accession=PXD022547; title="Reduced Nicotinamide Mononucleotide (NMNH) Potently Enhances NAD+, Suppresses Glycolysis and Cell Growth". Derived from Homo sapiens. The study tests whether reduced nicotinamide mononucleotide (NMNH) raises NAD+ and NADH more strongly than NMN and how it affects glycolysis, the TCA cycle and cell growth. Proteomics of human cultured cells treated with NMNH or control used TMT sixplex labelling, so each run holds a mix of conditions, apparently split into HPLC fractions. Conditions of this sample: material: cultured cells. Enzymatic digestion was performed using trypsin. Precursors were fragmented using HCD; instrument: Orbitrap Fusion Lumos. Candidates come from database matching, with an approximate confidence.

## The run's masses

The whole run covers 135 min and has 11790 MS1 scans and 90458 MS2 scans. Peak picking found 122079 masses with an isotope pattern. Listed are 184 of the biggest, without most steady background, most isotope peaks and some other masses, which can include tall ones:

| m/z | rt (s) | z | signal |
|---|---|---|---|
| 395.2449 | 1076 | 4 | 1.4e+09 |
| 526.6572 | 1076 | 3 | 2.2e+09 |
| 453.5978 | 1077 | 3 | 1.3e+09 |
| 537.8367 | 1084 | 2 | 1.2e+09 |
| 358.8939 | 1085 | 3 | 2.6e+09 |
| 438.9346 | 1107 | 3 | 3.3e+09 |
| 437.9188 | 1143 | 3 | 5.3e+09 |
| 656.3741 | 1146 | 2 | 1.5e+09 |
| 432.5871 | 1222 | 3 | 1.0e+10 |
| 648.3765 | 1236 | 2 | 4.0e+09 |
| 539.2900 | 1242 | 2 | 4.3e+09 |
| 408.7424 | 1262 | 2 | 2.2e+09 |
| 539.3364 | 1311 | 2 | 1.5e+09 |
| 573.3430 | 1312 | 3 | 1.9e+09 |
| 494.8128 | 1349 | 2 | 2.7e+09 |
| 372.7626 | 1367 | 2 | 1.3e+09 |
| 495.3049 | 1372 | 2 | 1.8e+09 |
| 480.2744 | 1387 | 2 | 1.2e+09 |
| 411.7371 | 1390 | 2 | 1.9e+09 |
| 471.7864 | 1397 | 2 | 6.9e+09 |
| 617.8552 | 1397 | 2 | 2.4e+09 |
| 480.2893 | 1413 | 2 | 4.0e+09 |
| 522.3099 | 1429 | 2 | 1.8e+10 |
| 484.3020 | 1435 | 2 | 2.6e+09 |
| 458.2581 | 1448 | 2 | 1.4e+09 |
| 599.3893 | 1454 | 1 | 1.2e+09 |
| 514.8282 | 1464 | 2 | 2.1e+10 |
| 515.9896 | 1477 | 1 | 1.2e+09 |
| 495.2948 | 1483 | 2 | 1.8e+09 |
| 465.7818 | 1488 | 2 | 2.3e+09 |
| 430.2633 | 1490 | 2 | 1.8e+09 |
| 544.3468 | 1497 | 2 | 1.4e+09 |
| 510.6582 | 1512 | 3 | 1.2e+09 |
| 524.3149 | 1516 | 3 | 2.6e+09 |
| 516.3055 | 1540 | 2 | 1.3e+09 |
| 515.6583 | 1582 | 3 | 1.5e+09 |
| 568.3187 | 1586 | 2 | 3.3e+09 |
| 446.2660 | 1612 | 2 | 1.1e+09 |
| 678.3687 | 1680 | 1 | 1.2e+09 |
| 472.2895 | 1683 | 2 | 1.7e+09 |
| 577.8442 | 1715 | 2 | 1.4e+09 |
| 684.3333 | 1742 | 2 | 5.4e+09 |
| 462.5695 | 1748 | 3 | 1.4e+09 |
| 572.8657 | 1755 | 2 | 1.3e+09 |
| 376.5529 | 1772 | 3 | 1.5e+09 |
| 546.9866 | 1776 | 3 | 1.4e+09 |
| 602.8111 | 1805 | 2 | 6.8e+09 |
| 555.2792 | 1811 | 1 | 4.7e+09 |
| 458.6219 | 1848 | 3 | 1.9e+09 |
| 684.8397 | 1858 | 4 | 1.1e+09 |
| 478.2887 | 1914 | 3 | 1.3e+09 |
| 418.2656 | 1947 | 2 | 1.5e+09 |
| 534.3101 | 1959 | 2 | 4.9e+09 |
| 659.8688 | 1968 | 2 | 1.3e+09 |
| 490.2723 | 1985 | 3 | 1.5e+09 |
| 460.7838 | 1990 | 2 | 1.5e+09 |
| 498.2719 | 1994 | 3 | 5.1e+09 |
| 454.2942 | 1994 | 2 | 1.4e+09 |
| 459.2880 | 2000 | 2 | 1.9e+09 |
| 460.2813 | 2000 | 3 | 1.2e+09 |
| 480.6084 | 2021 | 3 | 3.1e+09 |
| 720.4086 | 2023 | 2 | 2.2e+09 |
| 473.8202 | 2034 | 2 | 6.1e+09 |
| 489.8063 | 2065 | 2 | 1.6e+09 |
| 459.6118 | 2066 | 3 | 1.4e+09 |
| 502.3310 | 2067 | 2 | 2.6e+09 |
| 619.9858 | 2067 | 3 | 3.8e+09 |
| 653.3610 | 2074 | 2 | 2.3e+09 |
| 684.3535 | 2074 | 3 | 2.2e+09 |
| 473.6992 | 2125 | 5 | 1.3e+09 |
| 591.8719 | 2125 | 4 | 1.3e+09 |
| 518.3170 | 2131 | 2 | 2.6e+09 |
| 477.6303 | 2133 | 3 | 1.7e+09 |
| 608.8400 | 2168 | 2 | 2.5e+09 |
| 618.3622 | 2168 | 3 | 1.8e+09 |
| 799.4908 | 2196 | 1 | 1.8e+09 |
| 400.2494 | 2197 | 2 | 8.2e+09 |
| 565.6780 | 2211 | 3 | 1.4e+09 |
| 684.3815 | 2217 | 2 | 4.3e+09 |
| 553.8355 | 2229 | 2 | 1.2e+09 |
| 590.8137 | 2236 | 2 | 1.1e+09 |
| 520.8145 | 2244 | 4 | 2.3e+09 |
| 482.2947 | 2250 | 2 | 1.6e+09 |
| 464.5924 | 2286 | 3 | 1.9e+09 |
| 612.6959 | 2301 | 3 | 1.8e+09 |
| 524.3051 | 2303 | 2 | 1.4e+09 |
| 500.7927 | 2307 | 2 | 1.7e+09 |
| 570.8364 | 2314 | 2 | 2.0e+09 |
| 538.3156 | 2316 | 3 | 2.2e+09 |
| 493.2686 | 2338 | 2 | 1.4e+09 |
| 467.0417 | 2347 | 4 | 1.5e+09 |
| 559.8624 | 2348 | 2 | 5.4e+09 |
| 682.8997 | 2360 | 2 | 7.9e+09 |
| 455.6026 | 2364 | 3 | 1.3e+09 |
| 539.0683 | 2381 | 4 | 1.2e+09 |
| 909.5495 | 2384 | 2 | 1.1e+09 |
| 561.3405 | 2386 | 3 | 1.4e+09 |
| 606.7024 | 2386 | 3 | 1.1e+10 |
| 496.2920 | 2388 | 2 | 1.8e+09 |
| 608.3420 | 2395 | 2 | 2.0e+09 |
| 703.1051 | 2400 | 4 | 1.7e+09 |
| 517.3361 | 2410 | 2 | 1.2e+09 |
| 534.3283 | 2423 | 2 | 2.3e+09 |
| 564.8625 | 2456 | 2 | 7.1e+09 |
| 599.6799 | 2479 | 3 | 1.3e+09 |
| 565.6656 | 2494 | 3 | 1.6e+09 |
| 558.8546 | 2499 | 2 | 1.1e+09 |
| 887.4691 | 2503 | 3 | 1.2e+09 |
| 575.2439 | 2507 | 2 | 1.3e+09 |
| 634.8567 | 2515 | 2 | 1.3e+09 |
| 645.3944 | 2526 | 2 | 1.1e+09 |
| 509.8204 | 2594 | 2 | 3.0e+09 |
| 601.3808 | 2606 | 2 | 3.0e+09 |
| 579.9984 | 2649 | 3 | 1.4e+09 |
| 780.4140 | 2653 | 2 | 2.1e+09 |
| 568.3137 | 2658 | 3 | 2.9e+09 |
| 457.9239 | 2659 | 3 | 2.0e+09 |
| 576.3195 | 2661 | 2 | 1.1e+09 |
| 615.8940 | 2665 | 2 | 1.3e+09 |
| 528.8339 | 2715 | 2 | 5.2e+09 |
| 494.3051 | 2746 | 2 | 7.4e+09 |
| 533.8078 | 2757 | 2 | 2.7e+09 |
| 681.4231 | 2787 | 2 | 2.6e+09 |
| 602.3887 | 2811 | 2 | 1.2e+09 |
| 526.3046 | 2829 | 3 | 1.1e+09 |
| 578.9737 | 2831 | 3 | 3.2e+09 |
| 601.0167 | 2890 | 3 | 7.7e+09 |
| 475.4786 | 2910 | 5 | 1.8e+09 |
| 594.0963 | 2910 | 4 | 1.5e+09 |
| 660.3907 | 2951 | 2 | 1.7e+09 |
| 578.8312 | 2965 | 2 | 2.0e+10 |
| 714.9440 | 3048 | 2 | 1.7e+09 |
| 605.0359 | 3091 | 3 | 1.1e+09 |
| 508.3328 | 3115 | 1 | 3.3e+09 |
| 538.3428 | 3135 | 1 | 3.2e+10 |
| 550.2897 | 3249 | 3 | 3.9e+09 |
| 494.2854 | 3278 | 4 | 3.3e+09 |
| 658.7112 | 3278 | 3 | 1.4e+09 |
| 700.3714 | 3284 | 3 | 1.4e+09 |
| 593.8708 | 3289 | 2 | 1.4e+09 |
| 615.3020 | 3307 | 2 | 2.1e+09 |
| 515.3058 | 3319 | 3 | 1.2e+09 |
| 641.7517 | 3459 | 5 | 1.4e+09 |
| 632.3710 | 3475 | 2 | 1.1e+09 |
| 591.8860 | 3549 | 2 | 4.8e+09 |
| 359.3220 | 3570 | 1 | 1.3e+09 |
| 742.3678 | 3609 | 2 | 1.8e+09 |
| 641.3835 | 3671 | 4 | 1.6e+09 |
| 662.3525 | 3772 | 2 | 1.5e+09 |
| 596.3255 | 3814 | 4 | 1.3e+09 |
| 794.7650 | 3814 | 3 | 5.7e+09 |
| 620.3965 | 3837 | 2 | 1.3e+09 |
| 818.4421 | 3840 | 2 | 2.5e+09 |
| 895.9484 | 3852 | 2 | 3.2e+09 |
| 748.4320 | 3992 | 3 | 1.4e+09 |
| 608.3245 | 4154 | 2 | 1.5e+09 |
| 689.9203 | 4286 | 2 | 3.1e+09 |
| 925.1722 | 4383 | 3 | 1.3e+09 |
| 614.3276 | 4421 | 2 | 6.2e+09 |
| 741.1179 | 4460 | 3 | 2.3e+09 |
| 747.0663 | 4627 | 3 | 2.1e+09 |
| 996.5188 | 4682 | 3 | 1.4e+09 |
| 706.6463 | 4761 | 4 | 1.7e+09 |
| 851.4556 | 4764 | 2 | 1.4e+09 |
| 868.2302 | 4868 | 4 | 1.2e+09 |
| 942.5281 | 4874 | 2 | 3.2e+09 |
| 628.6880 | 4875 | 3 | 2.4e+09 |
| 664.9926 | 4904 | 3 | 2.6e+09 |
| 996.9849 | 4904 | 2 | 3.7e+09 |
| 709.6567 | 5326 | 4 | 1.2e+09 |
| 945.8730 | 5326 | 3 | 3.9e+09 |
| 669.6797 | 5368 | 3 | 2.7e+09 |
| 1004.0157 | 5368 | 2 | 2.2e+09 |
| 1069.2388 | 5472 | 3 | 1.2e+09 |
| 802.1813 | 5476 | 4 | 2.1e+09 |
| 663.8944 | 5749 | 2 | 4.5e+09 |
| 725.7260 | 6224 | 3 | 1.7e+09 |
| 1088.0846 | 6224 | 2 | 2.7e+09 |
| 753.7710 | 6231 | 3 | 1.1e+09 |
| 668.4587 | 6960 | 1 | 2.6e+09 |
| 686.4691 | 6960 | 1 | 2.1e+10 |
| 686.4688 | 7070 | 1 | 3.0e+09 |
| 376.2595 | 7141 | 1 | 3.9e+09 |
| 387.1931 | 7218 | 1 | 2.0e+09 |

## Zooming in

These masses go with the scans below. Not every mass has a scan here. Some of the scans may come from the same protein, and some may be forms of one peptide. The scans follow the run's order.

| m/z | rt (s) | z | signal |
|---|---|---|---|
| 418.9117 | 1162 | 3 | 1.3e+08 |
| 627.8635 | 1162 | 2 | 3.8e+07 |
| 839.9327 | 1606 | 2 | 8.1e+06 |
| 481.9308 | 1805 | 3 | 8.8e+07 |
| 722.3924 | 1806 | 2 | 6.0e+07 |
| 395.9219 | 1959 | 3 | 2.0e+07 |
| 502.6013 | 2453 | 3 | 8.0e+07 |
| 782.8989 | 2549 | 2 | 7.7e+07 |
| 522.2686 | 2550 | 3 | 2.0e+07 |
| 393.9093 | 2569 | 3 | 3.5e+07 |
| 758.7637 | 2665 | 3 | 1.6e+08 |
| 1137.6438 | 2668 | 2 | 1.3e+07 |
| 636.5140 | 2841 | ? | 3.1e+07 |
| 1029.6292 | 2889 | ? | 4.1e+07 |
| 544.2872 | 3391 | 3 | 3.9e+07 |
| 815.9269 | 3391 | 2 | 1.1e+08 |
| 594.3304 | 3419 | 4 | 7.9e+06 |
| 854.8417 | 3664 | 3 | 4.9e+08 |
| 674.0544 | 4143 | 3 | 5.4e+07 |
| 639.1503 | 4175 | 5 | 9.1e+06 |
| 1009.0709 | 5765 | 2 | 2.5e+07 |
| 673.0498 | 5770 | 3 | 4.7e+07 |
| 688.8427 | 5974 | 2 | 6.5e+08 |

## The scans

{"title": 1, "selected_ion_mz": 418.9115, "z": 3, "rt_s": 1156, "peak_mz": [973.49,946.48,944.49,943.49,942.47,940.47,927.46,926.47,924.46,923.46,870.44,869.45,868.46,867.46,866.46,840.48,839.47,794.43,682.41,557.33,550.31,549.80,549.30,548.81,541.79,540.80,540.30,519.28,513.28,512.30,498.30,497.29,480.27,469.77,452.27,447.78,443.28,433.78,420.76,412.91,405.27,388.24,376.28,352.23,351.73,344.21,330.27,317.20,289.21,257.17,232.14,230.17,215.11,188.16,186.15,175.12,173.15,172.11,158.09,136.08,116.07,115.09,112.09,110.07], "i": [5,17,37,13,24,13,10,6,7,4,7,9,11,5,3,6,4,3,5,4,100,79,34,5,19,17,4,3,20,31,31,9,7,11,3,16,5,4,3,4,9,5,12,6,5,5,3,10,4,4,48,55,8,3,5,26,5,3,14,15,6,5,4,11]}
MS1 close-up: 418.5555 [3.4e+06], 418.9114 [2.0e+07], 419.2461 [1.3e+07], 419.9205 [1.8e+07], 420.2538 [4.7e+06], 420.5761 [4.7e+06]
Potential peptides: {"(tmt)-SYK(tmt)GEGR": "strong, 95%"}
From: Zinc finger CCCH-type antiviral protein 1 (ZC3HAV1, Q7Z2W4)
Fragment ions: imm R-NH3 at 112.09; imm Y at 136.08; y(1)-NH3 at 158.09; y(1) at 175.12; y(2)-NH3 at 215.11; cleaved tag at 230.17; y(2) at 232.14; a(1) at 289.21; b(1) at 317.20; y(5)(2+) at 388.24; precursor-H2O(3+) at 412.91; b(4)(2+) at 447.78; a(2) at 452.27; y(6)(2+) at 469.77; b(2) at 480.27; b(5)(2+) at 512.30

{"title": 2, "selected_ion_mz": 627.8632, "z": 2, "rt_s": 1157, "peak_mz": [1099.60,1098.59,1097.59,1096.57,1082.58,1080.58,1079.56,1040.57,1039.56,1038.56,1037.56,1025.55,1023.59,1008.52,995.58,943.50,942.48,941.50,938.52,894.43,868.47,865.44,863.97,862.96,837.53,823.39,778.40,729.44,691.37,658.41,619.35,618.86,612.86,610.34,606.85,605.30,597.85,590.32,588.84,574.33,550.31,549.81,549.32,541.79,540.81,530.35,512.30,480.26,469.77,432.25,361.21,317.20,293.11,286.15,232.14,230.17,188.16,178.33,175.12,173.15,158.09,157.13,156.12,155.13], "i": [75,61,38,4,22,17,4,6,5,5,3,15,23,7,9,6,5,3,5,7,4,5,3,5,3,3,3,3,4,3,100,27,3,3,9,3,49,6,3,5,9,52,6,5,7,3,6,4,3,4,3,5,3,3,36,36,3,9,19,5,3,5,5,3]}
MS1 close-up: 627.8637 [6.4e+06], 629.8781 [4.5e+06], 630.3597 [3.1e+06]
The same neutral mass as scan 1, at another charge and at about the same time. Recurring here: scan 1's b(1), b(2), b(5)(2+), y(1) and y(2).
Potential peptides: {"(tmt)-SYK(tmt)GEGR": "strong, 95%"}
From: Zinc finger CCCH-type antiviral protein 1 (ZC3HAV1, Q7Z2W4)
Fragment ions: y(1)-NH3 at 158.09; y(1) at 175.12; cleaved tag at 230.17; y(2) at 232.14; b(1) at 317.20; b(2) at 480.26; b(5)(2+) at 512.30; b(6)(2+) at 540.81; precursor-H2O(2+) at 618.86; precursor-NH3(2+) at 619.35; b(3) at 837.53; y(6) at 938.52; a(5) at 995.58; b(5) at 1023.59

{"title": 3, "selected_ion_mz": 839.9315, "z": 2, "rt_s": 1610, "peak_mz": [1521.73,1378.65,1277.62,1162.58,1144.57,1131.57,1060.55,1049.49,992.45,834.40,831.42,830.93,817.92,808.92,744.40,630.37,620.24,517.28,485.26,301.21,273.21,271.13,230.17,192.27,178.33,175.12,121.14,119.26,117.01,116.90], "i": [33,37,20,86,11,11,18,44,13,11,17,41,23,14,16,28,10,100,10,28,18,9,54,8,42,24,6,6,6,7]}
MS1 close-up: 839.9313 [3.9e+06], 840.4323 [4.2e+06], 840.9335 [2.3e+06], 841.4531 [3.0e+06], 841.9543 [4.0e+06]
Potential peptides: {"(tmt)-ATDLGGTSQAGTSQR": "very strong, 99%"}
From: Zinc finger CCCH-type antiviral protein 1 (ZC3HAV1, Q7Z2W4)
Fragment ions: y(1) at 175.12; cleaved tag at 230.17; a(1) at 273.21; b(1) at 301.21; b(3) at 517.28; b(4) at 630.37; b(6) at 744.40; precursor-H2O(2+) at 830.93; precursor-NH3(2+) at 831.42; y(8) at 834.40; y(11) at 1049.49; b(9) at 1060.55; b(10) at 1131.57; y(12)-H2O at 1144.57; y(12) at 1162.58; y(13) at 1277.62; y(14) at 1378.65

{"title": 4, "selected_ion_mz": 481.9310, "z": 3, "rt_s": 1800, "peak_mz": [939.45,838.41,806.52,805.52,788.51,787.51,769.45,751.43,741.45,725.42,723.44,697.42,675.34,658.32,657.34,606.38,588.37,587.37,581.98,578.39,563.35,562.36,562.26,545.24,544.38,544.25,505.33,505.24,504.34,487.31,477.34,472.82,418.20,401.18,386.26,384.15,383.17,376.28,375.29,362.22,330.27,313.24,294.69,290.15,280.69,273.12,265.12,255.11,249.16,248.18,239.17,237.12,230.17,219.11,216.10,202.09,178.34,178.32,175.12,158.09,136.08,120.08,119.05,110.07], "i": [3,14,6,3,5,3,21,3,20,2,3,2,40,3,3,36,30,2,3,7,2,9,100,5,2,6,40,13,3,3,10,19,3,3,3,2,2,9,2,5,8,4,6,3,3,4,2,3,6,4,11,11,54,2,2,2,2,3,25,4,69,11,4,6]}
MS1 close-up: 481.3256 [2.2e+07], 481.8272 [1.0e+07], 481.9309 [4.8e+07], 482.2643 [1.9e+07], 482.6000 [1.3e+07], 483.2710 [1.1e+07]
Potential peptides: {"K(tmt)FTYLGSQDR": "very strong, 99%"}
From: Zinc finger CCCH-type antiviral protein 1 (ZC3HAV1, Q7Z2W4)
Fragment ions: imm F at 120.08; imm Y at 136.08; y(1)-NH3 at 158.09; y(1) at 175.12; internal SQ at 216.10; cleaved tag at 230.17; internal TY-CO at 237.12; internal TY at 265.12; y(2)-NH3 at 273.12; y(2) at 290.15; b(3)-H2O(2+) at 294.69; a(1) at 330.27; y(3)-NH3 at 401.18; y(3) at 418.20; a(2) at 477.34; y(4) at 505.24; b(2) at 505.33; y(5)-H2O at 544.25; y(5)-NH3 at 545.24; y(5) at 562.26; a(3) at 578.39; b(3)-H2O at 588.37; b(3) at 606.38; y(6)-NH3 at 658.32; y(6) at 675.34; a(4) at 741.45; b(4)-H2O at 751.43; b(4) at 769.45; y(7) at 838.41; y(8) at 939.45

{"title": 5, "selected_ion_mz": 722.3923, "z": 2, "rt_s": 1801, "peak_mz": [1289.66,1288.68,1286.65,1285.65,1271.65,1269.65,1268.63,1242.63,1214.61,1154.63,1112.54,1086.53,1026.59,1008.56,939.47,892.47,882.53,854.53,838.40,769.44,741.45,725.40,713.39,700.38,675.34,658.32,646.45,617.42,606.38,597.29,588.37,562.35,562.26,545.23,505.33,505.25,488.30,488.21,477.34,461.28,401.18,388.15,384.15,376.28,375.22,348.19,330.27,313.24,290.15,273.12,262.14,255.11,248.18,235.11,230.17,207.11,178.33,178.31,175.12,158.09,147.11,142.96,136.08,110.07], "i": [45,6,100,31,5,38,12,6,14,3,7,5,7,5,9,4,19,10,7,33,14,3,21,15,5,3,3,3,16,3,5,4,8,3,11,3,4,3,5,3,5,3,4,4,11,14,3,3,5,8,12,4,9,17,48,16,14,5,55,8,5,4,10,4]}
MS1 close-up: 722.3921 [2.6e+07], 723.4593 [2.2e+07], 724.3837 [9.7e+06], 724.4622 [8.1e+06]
Same neutral mass as scan 4, at another charge and at about the same time. A modification may sit on another residue here, which would move the fragments between the two sites. Recurring here: that scan's b(3), b(4), y(1), y(2), y(5), y(6), y(7) and y(8).
Potential peptides: {"(tmt)-KFTYLGSQDR": "weak, 55%", "K(tmt)FTYLGSQDR": "weak, 45%"}
From: Zinc finger CCCH-type antiviral protein 1 (ZC3HAV1, Q7Z2W4)
Fragment ions, taking the likeliest candidate: imm Y at 136.08; y(1)-NH3 at 158.09; y(1) at 175.12; cleaved tag at 230.17; y(2)-NH3 at 273.12; y(2) at 290.15; a(1) at 330.27; internal GSQD at 388.15; y(3)-NH3 at 401.18; b(6)-H2O(2+) at 461.28; a(2) at 477.34; y(4)-NH3 at 488.21; b(2)-NH3 at 488.30; b(2) at 505.33; y(5)-NH3 at 545.23; y(5) at 562.26; b(3)-H2O at 588.37; b(3) at 606.38; y(6)-NH3 at 658.32; y(6) at 675.34; precursor-H2O(2+) at 713.39; a(4) at 741.45; b(4) at 769.44; y(7) at 838.40; a(5) at 854.53; b(5) at 882.53; y(8) at 939.47; b(7)-H2O at 1008.56; b(7) at 1026.59; y(9) at 1086.53; b(8) at 1154.63; b(9) at 1269.65

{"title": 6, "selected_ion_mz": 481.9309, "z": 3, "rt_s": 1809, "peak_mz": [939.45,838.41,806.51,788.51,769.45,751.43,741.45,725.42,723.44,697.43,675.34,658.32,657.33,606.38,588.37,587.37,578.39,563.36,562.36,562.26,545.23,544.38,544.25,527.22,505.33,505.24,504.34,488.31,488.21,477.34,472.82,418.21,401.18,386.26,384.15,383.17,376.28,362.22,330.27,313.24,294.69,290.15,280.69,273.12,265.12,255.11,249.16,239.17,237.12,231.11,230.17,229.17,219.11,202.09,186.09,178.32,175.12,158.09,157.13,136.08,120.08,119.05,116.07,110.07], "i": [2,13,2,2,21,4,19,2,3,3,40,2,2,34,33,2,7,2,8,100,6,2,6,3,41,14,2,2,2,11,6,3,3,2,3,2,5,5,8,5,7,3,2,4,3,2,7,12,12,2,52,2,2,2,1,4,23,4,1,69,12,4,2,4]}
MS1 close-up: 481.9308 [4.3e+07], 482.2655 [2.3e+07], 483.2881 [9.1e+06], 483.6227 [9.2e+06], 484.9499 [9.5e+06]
The same precursor as scan 4 and at about the same time. Recurring here: that scan's y(1), y(2), y(3), y(4), y(5), y(6), y(7) and y(8).
Potential peptides: {"K(tmt)FTYLGSQDR": "strong, 95%"}
From: Zinc finger CCCH-type antiviral protein 1 (ZC3HAV1, Q7Z2W4)
Fragment ions: imm F at 120.08; imm Y at 136.08; y(1)-NH3 at 158.09; y(1) at 175.12; cleaved tag at 230.17; internal TY-CO at 237.12; internal TY at 265.12; y(2)-NH3 at 273.12; y(2) at 290.15; b(3)-H2O(2+) at 294.69; a(1) at 330.27; y(3)-NH3 at 401.18; y(3) at 418.21; a(2) at 477.34; y(4)-NH3 at 488.21; b(2)-NH3 at 488.31; y(4) at 505.24; b(2) at 505.33; y(5)-H2O at 544.25; y(5)-NH3 at 545.23; y(5) at 562.26; a(3) at 578.39; b(3)-H2O at 588.37; b(3) at 606.38; y(6)-H2O at 657.33; y(6)-NH3 at 658.32; y(6) at 675.34; a(4) at 741.45; b(4)-H2O at 751.43; b(4) at 769.45; y(7) at 838.41; y(8) at 939.45

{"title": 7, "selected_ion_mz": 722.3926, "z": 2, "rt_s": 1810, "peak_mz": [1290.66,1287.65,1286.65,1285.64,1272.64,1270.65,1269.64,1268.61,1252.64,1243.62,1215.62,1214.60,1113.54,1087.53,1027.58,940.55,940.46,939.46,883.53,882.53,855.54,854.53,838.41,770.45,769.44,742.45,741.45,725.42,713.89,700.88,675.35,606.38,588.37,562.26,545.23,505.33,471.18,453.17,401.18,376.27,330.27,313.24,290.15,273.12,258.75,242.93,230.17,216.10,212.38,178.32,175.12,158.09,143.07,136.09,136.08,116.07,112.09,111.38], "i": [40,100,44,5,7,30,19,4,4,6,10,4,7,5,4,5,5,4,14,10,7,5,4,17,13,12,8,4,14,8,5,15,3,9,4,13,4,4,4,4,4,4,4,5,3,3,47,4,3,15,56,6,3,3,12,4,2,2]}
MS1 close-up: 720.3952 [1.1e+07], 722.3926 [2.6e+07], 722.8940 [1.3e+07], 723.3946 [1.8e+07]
Potential peptides: {"K(tmt)FTYLGSQDR": "weak, 50%", "(tmt)-KFTYLGSQDR": "weak, 40%"}
From: Zinc finger CCCH-type antiviral protein 1 (ZC3HAV1, Q7Z2W4)
Fragment ions, taking the likeliest candidate: imm R-NH3 at 112.09; imm Y at 136.08; y(1)-NH3 at 158.09; y(1) at 175.12; cleaved tag at 230.17; y(2)-NH3 at 273.12; y(2) at 290.15; a(1) at 330.27; y(3)-NH3 at 401.18; b(2) at 505.33; y(5)-NH3 at 545.23; y(5) at 562.26; b(3)-H2O at 588.37; b(3) at 606.38; y(6) at 675.35; a(4) at 741.45; b(4) at 769.44; y(7) at 838.41; b(5) at 882.53; y(8) at 939.46; b(9)-NH3 at 1252.64

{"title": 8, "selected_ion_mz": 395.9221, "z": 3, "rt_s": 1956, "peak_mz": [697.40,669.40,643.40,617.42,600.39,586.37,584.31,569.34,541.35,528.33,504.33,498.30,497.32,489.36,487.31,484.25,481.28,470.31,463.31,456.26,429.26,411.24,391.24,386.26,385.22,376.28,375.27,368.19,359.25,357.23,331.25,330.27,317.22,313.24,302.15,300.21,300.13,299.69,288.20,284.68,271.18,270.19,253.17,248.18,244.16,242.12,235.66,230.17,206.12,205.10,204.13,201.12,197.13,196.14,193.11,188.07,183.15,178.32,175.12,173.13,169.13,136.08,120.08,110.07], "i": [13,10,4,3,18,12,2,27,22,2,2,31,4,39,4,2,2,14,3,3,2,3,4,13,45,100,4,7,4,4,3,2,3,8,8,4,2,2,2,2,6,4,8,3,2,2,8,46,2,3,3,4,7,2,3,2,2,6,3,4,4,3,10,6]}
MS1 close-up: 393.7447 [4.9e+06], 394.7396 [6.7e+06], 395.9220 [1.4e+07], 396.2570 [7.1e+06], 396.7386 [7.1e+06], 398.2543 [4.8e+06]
Potential peptides: {"IRDLAQLK(tmt)": "very strong, 99%"}
From: Signal transducer and activator of transcription 6 (STAT6, P42226)
Fragment ions: b(3)(2+) at 193.11; cleaved tag at 230.17; b(2)-NH3 at 253.17; b(2) at 270.19; a(3) at 357.23; y(1)-NH3 at 359.25; b(3)-NH3 at 368.19; y(1) at 376.28; b(3) at 385.22; internal RDLA at 456.26; a(4) at 470.31; b(4)-NH3 at 481.28; y(2) at 489.36; b(4) at 498.30; y(7)-NH3(2+) at 528.33; a(5) at 541.35; b(5) at 569.34; y(3)-NH3 at 600.39; y(3) at 617.42; a(6) at 669.40; b(6) at 697.40

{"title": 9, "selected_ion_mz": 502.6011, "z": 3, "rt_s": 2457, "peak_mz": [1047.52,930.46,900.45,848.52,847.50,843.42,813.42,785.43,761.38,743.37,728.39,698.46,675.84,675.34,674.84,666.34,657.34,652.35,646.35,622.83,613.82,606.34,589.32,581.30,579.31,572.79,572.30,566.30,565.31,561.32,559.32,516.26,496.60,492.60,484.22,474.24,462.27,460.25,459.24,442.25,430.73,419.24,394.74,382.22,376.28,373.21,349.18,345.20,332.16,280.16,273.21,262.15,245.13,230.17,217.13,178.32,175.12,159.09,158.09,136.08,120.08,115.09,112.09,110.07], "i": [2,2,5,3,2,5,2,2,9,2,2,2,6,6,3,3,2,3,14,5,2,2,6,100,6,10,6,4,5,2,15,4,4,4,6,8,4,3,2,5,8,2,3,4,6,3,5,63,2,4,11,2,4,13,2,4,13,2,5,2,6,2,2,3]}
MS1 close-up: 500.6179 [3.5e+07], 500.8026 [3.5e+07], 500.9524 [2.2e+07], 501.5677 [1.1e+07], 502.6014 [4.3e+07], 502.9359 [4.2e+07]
Potential peptides: {"(tmt)-DPFRDSPLSSR": "very strong, 99%"}
From: Heat shock protein beta-8 (HSPB8, Q9UJY1)
Fragment ions: imm R-NH3 at 112.09; imm F at 120.08; y(1)-NH3 at 158.09; y(1) at 175.12; cleaved tag at 230.17; y(2)-NH3 at 245.13; y(2) at 262.15; y(5)(2+) at 280.16; y(3)-NH3 at 332.16; b(1) at 345.20; y(3) at 349.18; b(4)(2+) at 373.21; b(5)(2+) at 430.73; b(2) at 442.25; y(8)(2+) at 459.24; y(4) at 462.27; b(6)(2+) at 474.24; precursor-H2O(3+) at 496.60; internal PFRD at 516.26; y(5) at 559.32; a(3) at 561.32; y(10)-H2O(2+) at 572.30; y(10)-NH3(2+) at 572.79; b(8)(2+) at 579.31; y(10)(2+) at 581.30; b(3) at 589.32; b(9)-H2O(2+) at 613.82; b(9)(2+) at 622.83; y(6) at 646.35; b(10)-H2O(2+) at 657.34; b(10)(2+) at 666.34; b(4)-NH3 at 728.39; y(7)-H2O at 743.37; y(7) at 761.38; b(5)-NH3 at 843.42; y(8)-NH3 at 900.45; b(6)-NH3 at 930.46; y(9)-NH3 at 1047.52

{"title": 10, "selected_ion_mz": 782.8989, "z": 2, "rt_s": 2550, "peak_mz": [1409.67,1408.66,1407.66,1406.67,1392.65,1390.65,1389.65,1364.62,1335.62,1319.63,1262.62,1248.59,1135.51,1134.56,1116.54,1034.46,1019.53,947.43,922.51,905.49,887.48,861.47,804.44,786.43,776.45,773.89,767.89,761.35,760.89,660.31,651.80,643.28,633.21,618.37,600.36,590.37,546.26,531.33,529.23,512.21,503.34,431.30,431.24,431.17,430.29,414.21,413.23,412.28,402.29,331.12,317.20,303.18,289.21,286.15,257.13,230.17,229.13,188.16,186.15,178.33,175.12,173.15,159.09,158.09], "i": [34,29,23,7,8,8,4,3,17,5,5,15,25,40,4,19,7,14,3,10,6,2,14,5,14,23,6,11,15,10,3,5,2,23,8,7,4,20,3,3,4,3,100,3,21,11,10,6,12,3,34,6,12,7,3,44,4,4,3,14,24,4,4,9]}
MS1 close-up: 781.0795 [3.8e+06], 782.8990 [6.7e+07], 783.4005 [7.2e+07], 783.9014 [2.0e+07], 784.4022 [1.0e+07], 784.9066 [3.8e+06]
Potential peptides: {"(tmt)-SLTSWTNDQGAR": "very strong, 99%"}
From: Zinc finger CCCH-type antiviral protein 1 (ZC3HAV1, Q7Z2W4)
Fragment ions: y(1)-NH3 at 158.09; imm W at 159.09; y(1) at 175.12; y(2)-NH3 at 229.13; cleaved tag at 230.17; internal QGA at 257.13; y(3)-NH3 at 286.15; a(1) at 289.21; y(3) at 303.18; b(1) at 317.20; internal TND at 331.12; a(2) at 402.29; b(2)-H2O at 412.28; y(4)-H2O at 413.23; y(4)-NH3 at 414.21; b(2) at 430.29; y(4) at 431.24; a(3) at 503.34; y(5)-NH3 at 529.23; b(3) at 531.33; y(5) at 546.26; a(4) at 590.37; b(4)-H2O at 600.36; b(4) at 618.37; y(6)-NH3 at 643.28; y(6) at 660.31; y(7) at 761.35; precursor-H2O(2+) at 773.89; a(5) at 776.45; b(5)-H2O at 786.43; b(5) at 804.44; b(6)-H2O at 887.48; b(6) at 905.49; y(8) at 947.43; b(7) at 1019.53; y(9) at 1034.46; b(8)-H2O at 1116.54; b(8) at 1134.56; y(10) at 1135.51; y(11) at 1248.59; b(9) at 1262.62; b(10) at 1319.63

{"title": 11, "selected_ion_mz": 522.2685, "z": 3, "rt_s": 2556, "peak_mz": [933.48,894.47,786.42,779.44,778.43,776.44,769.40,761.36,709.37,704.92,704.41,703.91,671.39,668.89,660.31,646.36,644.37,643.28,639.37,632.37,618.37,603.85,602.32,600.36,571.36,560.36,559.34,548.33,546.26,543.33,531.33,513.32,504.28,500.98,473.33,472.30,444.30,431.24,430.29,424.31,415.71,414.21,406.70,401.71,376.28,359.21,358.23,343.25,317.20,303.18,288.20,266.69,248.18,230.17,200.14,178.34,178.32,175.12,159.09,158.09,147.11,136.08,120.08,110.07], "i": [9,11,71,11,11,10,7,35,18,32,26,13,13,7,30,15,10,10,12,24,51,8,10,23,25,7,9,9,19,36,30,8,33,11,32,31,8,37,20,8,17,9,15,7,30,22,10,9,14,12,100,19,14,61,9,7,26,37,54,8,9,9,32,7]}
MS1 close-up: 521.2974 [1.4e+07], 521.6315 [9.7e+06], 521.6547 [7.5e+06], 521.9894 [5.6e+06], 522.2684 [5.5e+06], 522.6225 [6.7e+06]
Same neutral mass as scan 10, in a different charge state and at about the same time. Recurring here: scan 10's b(3), b(4), y(1), y(3), y(4), y(5), y(6) and y(7).
Potential peptides: {"(tmt)-SLTSWTNDQGAR": "very strong, 99%"}
From: Zinc finger CCCH-type antiviral protein 1 (ZC3HAV1, Q7Z2W4)
Fragment ions: y(1)-NH3 at 158.09; imm W at 159.09; y(1) at 175.12; cleaved tag at 230.17; y(3) at 303.18; b(1) at 317.20; y(4)-NH3 at 414.21; b(2) at 430.29; y(4) at 431.24; b(3)-H2O at 513.32; b(3) at 531.33; y(5) at 546.26; b(4)-H2O at 600.36; b(4) at 618.37; y(6)-NH3 at 643.28; y(6) at 660.31; y(7) at 761.36

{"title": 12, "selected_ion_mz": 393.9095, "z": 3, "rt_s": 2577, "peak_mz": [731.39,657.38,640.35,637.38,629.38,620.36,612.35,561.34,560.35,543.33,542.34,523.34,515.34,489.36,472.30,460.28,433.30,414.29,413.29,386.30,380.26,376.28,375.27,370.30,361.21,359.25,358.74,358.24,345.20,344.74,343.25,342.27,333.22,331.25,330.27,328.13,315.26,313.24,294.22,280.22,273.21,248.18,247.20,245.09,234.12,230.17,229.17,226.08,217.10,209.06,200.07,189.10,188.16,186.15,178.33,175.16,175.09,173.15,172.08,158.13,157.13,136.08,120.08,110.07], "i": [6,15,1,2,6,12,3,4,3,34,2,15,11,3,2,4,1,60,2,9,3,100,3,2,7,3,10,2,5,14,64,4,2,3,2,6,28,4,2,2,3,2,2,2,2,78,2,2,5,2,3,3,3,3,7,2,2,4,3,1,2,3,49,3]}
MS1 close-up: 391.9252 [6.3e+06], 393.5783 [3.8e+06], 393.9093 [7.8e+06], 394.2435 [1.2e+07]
Potential peptides: no reliable match

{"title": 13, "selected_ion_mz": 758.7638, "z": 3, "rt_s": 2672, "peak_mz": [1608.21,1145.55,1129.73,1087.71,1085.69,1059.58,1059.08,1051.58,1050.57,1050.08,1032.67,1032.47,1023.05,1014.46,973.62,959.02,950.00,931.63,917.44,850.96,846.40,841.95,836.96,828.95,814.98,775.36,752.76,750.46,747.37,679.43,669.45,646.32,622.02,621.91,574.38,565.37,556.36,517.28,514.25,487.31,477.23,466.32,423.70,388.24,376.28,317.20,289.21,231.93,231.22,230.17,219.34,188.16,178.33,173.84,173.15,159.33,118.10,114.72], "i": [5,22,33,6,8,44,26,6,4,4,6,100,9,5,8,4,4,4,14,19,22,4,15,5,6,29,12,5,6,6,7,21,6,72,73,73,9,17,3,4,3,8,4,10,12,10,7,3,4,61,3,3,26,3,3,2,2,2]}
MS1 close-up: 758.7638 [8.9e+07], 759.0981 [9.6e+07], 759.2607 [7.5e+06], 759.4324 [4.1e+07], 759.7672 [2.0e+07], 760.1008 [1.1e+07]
Potential peptides: {"(tmt)-SAEEEAADLPTK(tmt)PTK(tmt)": "very strong, 99%"}
From: PEST proteolytic signal-containing nuclear protein (PCNP, Q8WW12)
Fragment ions: cleaved tag at 230.17; a(1) at 289.21; b(1) at 317.20; y(1) at 376.28; b(2) at 388.24; y(4)(2+) at 466.32; b(3) at 517.28; y(3)-H2O at 556.36; y(6)(2+) at 565.37; y(3) at 574.38; y(7)(2+) at 621.91; b(4) at 646.32; internal LPTK(tmt) at 669.45; y(8)(2+) at 679.43; a(5) at 747.37; y(10)(2+) at 750.46; precursor-H2O(3+) at 752.76; b(5) at 775.36; y(11)(2+) at 814.98; b(12)-H2O(2+) at 841.95; b(6) at 846.40; b(12)(2+) at 850.96; b(7) at 917.44; y(4) at 931.63; b(8)-H2O at 1014.46; b(8) at 1032.47; y(5) at 1032.67; y(6) at 1129.73; b(9) at 1145.55

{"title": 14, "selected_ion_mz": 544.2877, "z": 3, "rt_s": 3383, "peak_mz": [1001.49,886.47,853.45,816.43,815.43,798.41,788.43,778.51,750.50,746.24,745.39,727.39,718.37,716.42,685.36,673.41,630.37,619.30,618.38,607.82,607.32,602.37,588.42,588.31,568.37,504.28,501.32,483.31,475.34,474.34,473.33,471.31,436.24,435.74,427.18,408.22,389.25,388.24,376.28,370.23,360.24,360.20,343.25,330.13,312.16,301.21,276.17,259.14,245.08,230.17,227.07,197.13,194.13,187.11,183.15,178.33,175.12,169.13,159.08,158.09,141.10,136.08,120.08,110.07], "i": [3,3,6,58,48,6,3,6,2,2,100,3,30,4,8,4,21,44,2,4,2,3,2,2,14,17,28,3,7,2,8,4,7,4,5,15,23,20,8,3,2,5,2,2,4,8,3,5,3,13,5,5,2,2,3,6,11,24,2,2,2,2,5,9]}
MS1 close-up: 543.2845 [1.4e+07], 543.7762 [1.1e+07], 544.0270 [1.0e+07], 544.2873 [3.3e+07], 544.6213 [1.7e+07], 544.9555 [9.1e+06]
Potential peptides: {"(tmt)-ASLEDAPVDDLTR": "very strong, 99%"}
From: Zinc finger CCCH-type antiviral protein 1 (ZC3HAV1, Q7Z2W4)
Fragment ions: y(1)-NH3 at 158.09; internal PV-CO at 169.13; y(1) at 175.12; internal PV at 197.13; internal ED-H2O at 227.07; cleaved tag at 230.17; internal ED at 245.08; y(2)-NH3 at 259.14; y(2) at 276.17; b(1) at 301.21; internal PVD at 312.16; internal VDD at 330.13; a(2) at 360.24; b(2)-H2O at 370.23; b(2) at 388.24; y(3) at 389.25; y(7)(2+) at 408.22; internal PVDD at 427.18; a(3) at 473.33; b(3)-H2O at 483.31; b(3) at 501.32; y(4) at 504.28; a(4) at 602.37; y(5) at 619.30; b(4) at 630.37; y(6) at 718.37; b(5)-H2O at 727.39; b(5) at 745.39; a(6) at 788.43; b(6)-H2O at 798.41; y(7) at 815.43; b(6) at 816.43; y(8) at 886.47; y(9) at 1001.49

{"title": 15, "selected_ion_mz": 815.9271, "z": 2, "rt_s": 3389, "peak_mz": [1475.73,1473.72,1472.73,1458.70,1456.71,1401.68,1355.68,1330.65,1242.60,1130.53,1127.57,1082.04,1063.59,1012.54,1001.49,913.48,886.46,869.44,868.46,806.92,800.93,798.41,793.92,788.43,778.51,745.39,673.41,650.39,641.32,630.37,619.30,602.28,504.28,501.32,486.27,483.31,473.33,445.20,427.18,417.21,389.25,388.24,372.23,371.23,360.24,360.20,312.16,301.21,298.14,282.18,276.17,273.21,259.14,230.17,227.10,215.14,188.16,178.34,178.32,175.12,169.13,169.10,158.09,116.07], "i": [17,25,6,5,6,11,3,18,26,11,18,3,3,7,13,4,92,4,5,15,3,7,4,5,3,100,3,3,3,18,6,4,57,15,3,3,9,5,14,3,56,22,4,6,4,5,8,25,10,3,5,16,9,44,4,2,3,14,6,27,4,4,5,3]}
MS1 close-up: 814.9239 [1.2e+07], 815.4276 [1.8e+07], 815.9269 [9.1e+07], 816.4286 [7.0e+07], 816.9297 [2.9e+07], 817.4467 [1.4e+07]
The same neutral mass as scan 14, in a different charge state and at about the same time. Shared peaks include that scan's b(5), y(1), y(2), y(3), y(4), y(5), y(8) and y(9).
Potential peptides: {"(tmt)-ASLEDAPVDDLTR": "strong, 95%"}
From: Zinc finger CCCH-type antiviral protein 1 (ZC3HAV1, Q7Z2W4)
Fragment ions: y(1)-NH3 at 158.09; internal AP at 169.10; y(1) at 175.12; internal LT at 215.14; cleaved tag at 230.17; y(2)-NH3 at 259.14; a(1) at 273.21; y(2) at 276.17; b(1) at 301.21; internal PVD at 312.16; a(2) at 360.24; y(3)-NH3 at 372.23; b(2) at 388.24; y(3) at 389.25; internal PVDD at 427.18; a(3) at 473.33; b(3)-H2O at 483.31; y(4)-H2O at 486.27; b(3) at 501.32; y(4) at 504.28; y(5)-NH3 at 602.28; y(5) at 619.30; b(4) at 630.37; b(5) at 745.39; precursor-H2O(2+) at 806.92; y(8)-H2O at 868.46; y(8)-NH3 at 869.44; y(8) at 886.46; b(7) at 913.48; y(9) at 1001.49; b(8) at 1012.54; b(9) at 1127.57; y(10) at 1130.53; b(10) at 1242.60; y(12) at 1330.65; b(11) at 1355.68

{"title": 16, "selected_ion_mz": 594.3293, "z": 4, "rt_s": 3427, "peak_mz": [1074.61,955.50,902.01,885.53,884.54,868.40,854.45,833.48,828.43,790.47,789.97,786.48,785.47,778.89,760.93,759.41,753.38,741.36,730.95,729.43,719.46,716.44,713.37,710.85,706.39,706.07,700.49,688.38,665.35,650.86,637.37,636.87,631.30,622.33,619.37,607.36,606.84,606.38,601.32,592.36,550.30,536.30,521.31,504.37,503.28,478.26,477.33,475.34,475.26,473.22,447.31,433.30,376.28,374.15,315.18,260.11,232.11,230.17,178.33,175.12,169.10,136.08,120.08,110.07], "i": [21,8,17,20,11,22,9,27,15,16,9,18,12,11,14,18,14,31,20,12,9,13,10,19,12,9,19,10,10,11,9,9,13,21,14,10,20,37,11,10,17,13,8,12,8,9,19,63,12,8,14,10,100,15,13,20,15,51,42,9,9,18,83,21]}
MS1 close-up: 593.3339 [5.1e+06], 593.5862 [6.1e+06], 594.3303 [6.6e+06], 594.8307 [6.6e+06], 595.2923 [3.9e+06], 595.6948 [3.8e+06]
Potential peptides: {"VC(cam)VNVHSFK(tmt)PEELMVK(tmt)": "very strong, 99%"}
From: Heat shock protein beta-8 (HSPB8, Q9UJY1)
Fragment ions: imm H at 110.07; imm F at 120.08; cleaved tag at 230.17; a(2) at 232.11; b(2) at 260.11; internal C(cam)VN at 374.15; y(1) at 376.28; b(4) at 473.22; y(2) at 475.34; y(3) at 606.38; b(9)(2+) at 650.86; y(8)(2+) at 716.44; y(9)(2+) at 789.97; y(9)(2+)+i at 790.47; b(12)(2+) at 828.43; y(10)(2+) at 833.48; y(11)(2+) at 902.01; y(7) at 1074.61

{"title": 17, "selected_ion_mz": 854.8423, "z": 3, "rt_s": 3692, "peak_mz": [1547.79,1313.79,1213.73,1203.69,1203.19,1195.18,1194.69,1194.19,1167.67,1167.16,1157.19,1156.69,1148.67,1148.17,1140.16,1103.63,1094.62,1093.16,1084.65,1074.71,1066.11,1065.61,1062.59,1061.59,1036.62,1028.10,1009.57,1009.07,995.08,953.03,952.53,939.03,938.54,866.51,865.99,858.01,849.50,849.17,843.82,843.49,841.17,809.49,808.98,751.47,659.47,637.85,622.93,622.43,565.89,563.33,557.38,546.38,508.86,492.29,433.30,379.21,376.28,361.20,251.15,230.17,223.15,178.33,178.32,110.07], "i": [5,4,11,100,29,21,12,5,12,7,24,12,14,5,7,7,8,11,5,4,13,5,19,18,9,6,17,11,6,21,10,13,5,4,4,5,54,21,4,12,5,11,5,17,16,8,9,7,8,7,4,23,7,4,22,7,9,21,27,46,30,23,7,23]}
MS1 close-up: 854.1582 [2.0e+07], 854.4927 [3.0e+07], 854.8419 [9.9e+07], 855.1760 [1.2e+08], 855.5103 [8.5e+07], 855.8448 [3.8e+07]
Potential peptides: no peptide assigned

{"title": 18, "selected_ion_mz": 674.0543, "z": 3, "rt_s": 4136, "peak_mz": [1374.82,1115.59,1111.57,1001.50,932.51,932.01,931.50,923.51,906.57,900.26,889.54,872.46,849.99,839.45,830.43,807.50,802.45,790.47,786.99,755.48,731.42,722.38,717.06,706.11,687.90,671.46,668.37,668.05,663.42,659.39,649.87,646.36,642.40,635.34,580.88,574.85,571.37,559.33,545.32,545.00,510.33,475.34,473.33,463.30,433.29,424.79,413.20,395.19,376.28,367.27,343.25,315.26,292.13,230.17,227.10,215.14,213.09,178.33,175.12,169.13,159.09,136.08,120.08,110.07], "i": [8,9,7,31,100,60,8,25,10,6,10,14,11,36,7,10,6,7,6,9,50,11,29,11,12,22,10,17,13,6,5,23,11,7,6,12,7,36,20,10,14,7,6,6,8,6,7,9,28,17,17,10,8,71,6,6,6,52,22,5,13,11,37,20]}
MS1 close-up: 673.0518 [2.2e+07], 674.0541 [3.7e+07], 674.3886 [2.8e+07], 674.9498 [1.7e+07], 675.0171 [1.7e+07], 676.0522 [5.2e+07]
Potential peptides: {"(tmt)-ITDSPEEIVQK(tmt)FR": "very strong, 99%"}
From: Tryptophan--tRNA ligase, mitochondrial (WARS2, Q9UGM6)
Fragment ions: imm F at 120.08; y(1) at 175.12; cleaved tag at 230.17; a(1) at 315.26; b(1) at 343.25; y(6)(2+) at 510.33; b(3) at 559.33; y(7)(2+) at 574.85; b(4) at 646.36; precursor-H2O(3+) at 668.05; precursor-NH3(3+) at 668.37; y(9)(2+) at 687.90; y(10)(2+) at 731.42; y(4)-NH3 at 790.47; y(4) at 807.50; y(12)(2+) at 839.45; b(11)(2+) at 849.99; b(6) at 872.46; y(5)-NH3 at 889.54; y(5) at 906.57; b(12)(2+) at 923.51; b(7) at 1001.50

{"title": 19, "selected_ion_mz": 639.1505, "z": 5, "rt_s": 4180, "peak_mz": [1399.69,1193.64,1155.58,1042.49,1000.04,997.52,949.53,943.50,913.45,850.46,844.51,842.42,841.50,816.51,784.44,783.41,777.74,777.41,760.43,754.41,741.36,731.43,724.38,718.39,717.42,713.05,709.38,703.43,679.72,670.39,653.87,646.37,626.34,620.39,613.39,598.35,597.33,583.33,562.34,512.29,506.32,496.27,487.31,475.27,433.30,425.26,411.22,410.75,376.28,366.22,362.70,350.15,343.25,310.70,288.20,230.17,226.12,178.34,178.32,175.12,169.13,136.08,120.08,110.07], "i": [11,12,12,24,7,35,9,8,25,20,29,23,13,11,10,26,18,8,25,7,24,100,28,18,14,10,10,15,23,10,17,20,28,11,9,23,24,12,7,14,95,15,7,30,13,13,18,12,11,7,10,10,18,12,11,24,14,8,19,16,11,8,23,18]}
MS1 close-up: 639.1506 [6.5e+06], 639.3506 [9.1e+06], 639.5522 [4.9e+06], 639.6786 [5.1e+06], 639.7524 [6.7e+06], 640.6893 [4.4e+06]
Potential peptides: {"(tmt)-IYPQIPDHLK(tmt)EPFLEATDNSHLR": "very strong, 99%"}
From: Squalene monooxygenase (SQLE, Q14534)
Fragment ions: imm H at 110.07; imm F at 120.08; imm Y at 136.08; y(1) at 175.12; internal PQ at 226.12; cleaved tag at 230.17; y(2) at 288.20; b(1) at 343.25; internal PDH at 350.15; y(3) at 425.26; internal K(tmt)E at 487.31; b(2) at 506.32; y(4) at 512.29; b(8)(2+) at 597.33; b(11)(3+) at 598.35; y(5) at 626.34; b(9)(2+) at 653.87; b(13)(3+) at 679.72; a(4) at 703.43; b(14)(3+) at 717.42; b(4) at 731.43; y(6) at 741.36; b(15)(3+) at 760.43; y(18)(3+) at 783.41; a(5) at 816.51; y(7) at 842.42; b(5) at 844.51; y(8) at 913.45; y(14)(2+) at 943.50; internal PDHLK(tmt)E at 949.53; y(15)(2+) at 1000.04; y(9) at 1042.49; y(10) at 1155.58; b(8) at 1193.64; y(12) at 1399.69

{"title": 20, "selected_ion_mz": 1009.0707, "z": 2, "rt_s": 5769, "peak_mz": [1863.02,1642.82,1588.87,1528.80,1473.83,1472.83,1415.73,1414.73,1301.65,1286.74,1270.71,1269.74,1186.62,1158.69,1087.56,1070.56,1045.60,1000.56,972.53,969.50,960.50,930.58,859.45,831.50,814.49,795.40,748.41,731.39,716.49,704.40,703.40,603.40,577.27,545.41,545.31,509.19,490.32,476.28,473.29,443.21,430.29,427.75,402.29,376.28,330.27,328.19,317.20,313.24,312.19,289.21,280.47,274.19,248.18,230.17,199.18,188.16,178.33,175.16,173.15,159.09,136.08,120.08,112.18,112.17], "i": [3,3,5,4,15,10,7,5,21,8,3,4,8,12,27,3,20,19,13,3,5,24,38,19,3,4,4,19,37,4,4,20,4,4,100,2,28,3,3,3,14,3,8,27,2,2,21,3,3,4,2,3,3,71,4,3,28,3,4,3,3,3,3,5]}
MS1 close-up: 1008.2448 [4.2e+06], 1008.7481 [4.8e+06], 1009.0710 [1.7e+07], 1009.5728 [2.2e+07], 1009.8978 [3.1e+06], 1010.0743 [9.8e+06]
Potential peptides: {"(tmt)-SLDWQIDVDLLNK(tmt)": "very strong, 99%"}
From: 26S proteasome non-ATPase regulatory subunit 6 (PSMD6, Q15008)
Fragment ions: imm W at 159.09; cleaved tag at 230.17; a(1) at 289.21; b(1) at 317.20; internal IDV at 328.19; y(1) at 376.28; a(2) at 402.29; b(2) at 430.29; internal IDVD at 443.21; y(2)-NH3 at 473.29; y(2) at 490.32; b(3) at 545.31; y(3) at 603.40; y(4) at 716.49; b(4) at 731.39; y(5)-NH3 at 814.49; b(5) at 859.45; y(6) at 930.58; b(6) at 972.53; precursor-NH3(2+) at 1000.56; y(7) at 1045.60; b(7) at 1087.56; y(8) at 1158.69; b(8) at 1186.62; y(9)-NH3 at 1269.74; y(9) at 1286.74; b(9) at 1301.65; b(10) at 1414.73; b(10)+i at 1415.73; y(10) at 1472.83; y(10)+i at 1473.83

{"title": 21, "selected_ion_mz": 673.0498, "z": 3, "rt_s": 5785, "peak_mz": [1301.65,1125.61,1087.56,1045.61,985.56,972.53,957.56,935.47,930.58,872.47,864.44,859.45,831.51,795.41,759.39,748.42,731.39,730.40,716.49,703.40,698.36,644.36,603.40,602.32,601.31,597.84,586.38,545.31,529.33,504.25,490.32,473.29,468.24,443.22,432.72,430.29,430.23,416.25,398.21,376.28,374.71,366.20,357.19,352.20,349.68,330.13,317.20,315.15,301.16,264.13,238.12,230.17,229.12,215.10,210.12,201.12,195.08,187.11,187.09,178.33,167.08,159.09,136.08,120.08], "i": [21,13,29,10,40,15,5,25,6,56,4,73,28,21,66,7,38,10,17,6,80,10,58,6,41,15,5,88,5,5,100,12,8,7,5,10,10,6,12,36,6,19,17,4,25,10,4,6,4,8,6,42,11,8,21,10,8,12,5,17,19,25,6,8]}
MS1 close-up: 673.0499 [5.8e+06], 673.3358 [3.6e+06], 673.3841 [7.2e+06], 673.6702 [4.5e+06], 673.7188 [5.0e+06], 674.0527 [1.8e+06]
The same neutral mass as scan 20, at another charge and at about the same time. Recurring here: that scan's b(7), b(9), y(1), y(2), y(3), y(4), y(6) and y(7).
Potential peptides: {"(tmt)-SLDWQIDVDLLNK(tmt)": "very strong, 99%"}
From: 26S proteasome non-ATPase regulatory subunit 6 (PSMD6, Q15008)
Fragment ions: imm W at 159.09; internal DV-CO at 187.11; internal LD-CO at 201.12; internal DV at 215.10; internal LD at 229.12; cleaved tag at 230.17; internal WQ at 315.15; b(1) at 317.20; internal DVD at 330.13; y(1) at 376.28; b(2) at 430.29; internal IDVD at 443.22; y(2)-NH3 at 473.29; y(2) at 490.32; b(3) at 545.31; y(3)-NH3 at 586.38; y(3) at 603.40; a(4) at 703.40; y(4) at 716.49; b(4) at 731.39; b(5) at 859.45; y(6) at 930.58; b(6) at 972.53; y(7) at 1045.61; b(7) at 1087.56; b(9) at 1301.65

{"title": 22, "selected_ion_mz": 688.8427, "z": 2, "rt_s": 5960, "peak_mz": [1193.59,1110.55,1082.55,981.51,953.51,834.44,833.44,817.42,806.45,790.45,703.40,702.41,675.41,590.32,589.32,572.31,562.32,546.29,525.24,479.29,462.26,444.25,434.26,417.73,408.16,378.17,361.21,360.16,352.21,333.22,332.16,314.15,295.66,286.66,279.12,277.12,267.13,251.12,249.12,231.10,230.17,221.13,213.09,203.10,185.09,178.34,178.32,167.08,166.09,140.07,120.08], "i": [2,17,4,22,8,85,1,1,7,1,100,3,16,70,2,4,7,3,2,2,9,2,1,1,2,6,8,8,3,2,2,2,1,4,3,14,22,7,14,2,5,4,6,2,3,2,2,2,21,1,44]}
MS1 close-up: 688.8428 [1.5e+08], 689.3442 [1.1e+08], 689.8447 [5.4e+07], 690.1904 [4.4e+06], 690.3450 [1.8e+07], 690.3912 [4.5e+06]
Potential peptides: {"(tmt)-MTEPQNSQGR": "weak, 60%"}
From: Zinc finger protein 285 (ZNF285, Q96NJ3), if the peptide is right
Fragment ions: cleaved tag at 230.17; a(1) at 333.22; b(1) at 361.21; a(2) at 434.26; b(2)-H2O at 444.25; b(2) at 462.26

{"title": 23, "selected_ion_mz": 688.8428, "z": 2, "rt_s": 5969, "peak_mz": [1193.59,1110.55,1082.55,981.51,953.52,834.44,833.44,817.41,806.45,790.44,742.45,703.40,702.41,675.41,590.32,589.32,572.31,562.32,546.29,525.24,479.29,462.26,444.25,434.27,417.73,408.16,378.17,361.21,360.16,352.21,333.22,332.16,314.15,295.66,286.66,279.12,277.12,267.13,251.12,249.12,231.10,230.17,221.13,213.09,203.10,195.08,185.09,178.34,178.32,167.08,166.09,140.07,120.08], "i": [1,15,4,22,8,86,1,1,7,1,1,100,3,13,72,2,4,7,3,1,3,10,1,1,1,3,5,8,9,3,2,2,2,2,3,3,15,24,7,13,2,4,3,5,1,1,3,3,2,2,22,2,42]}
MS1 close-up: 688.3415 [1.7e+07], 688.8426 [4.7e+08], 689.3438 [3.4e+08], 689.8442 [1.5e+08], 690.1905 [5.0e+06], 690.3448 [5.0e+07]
Potential peptides: {"(tmt)-MTEPQNSQGR": "weak, 60%"}
From: Zinc finger protein 285 (ZNF285, Q96NJ3), if the peptide is right
Fragment ions: cleaved tag at 230.17; a(1) at 333.22; b(1) at 361.21; a(2) at 434.27; b(2)-H2O at 444.25; b(2) at 462.26

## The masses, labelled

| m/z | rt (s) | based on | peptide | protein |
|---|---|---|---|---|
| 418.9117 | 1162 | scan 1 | (tmt)-SYK(tmt)GEGR | ZC3HAV1 |
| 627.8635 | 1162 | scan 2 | (tmt)-SYK(tmt)GEGR | ZC3HAV1 |
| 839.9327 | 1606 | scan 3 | (tmt)-ATDLGGTSQAGTSQR | ZC3HAV1 |
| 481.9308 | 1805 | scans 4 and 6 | K(tmt)FTYLGSQDR | ZC3HAV1 |
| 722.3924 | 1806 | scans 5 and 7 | (tmt)-KFTYLGSQDR (site uncertain) | ZC3HAV1 |
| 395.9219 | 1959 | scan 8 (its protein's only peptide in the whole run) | IRDLAQLK(tmt) | STAT6 (rests on one peptide) |
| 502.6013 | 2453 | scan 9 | (tmt)-DPFRDSPLSSR | HSPB8 |
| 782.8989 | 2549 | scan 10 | (tmt)-SLTSWTNDQGAR | ZC3HAV1 |
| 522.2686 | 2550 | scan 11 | (tmt)-SLTSWTNDQGAR | ZC3HAV1 |
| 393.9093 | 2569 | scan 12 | no label | - |
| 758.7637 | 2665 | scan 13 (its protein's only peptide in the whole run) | (tmt)-SAEEEAADLPTK(tmt)PTK(tmt) | PCNP (rests on one peptide) |
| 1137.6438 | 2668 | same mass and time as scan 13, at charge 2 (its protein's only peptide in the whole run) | (tmt)-SAEEEAADLPTK(tmt)PTK(tmt) | PCNP (rests on one peptide) |
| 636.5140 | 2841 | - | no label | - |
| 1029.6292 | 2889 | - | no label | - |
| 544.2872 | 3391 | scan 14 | (tmt)-ASLEDAPVDDLTR | ZC3HAV1 |
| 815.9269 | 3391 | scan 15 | (tmt)-ASLEDAPVDDLTR | ZC3HAV1 |
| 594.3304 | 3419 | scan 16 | VC(cam)VNVHSFK(tmt)PEELMVK(tmt) | HSPB8 |
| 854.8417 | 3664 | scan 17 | no label | - |
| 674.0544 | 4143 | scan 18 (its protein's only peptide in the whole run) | (tmt)-ITDSPEEIVQK(tmt)FR | WARS2 (rests on one peptide) |
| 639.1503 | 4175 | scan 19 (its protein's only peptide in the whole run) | (tmt)-IYPQIPDHLK(tmt)EPFLEATDNSHLR | SQLE (rests on one peptide) |
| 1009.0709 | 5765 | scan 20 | (tmt)-SLDWQIDVDLLNK(tmt) | PSMD6 |
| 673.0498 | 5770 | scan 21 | (tmt)-SLDWQIDVDLLNK(tmt) | PSMD6 |
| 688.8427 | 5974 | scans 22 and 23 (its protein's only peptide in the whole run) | (tmt)-MTEPQNSQGR (uncertain) | ZNF285, if the peptide is right (rests on one peptide) |

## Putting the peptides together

- Scans 1, 2, 3, 4, 5, 6, 7, 10, 11, 14 and 15: 5 peptides of Zinc finger CCCH-type antiviral protein 1 (ZC3HAV1, Q7Z2W4). These scans cover residues 152-158, 283-305, 315-329 and 361-372 of its 902 residues.
- Scans 9 and 16: 2 peptides of Heat shock protein beta-8 (HSPB8, Q9UJY1). These scans cover residues 19-29 and 98-113 of its 196 residues.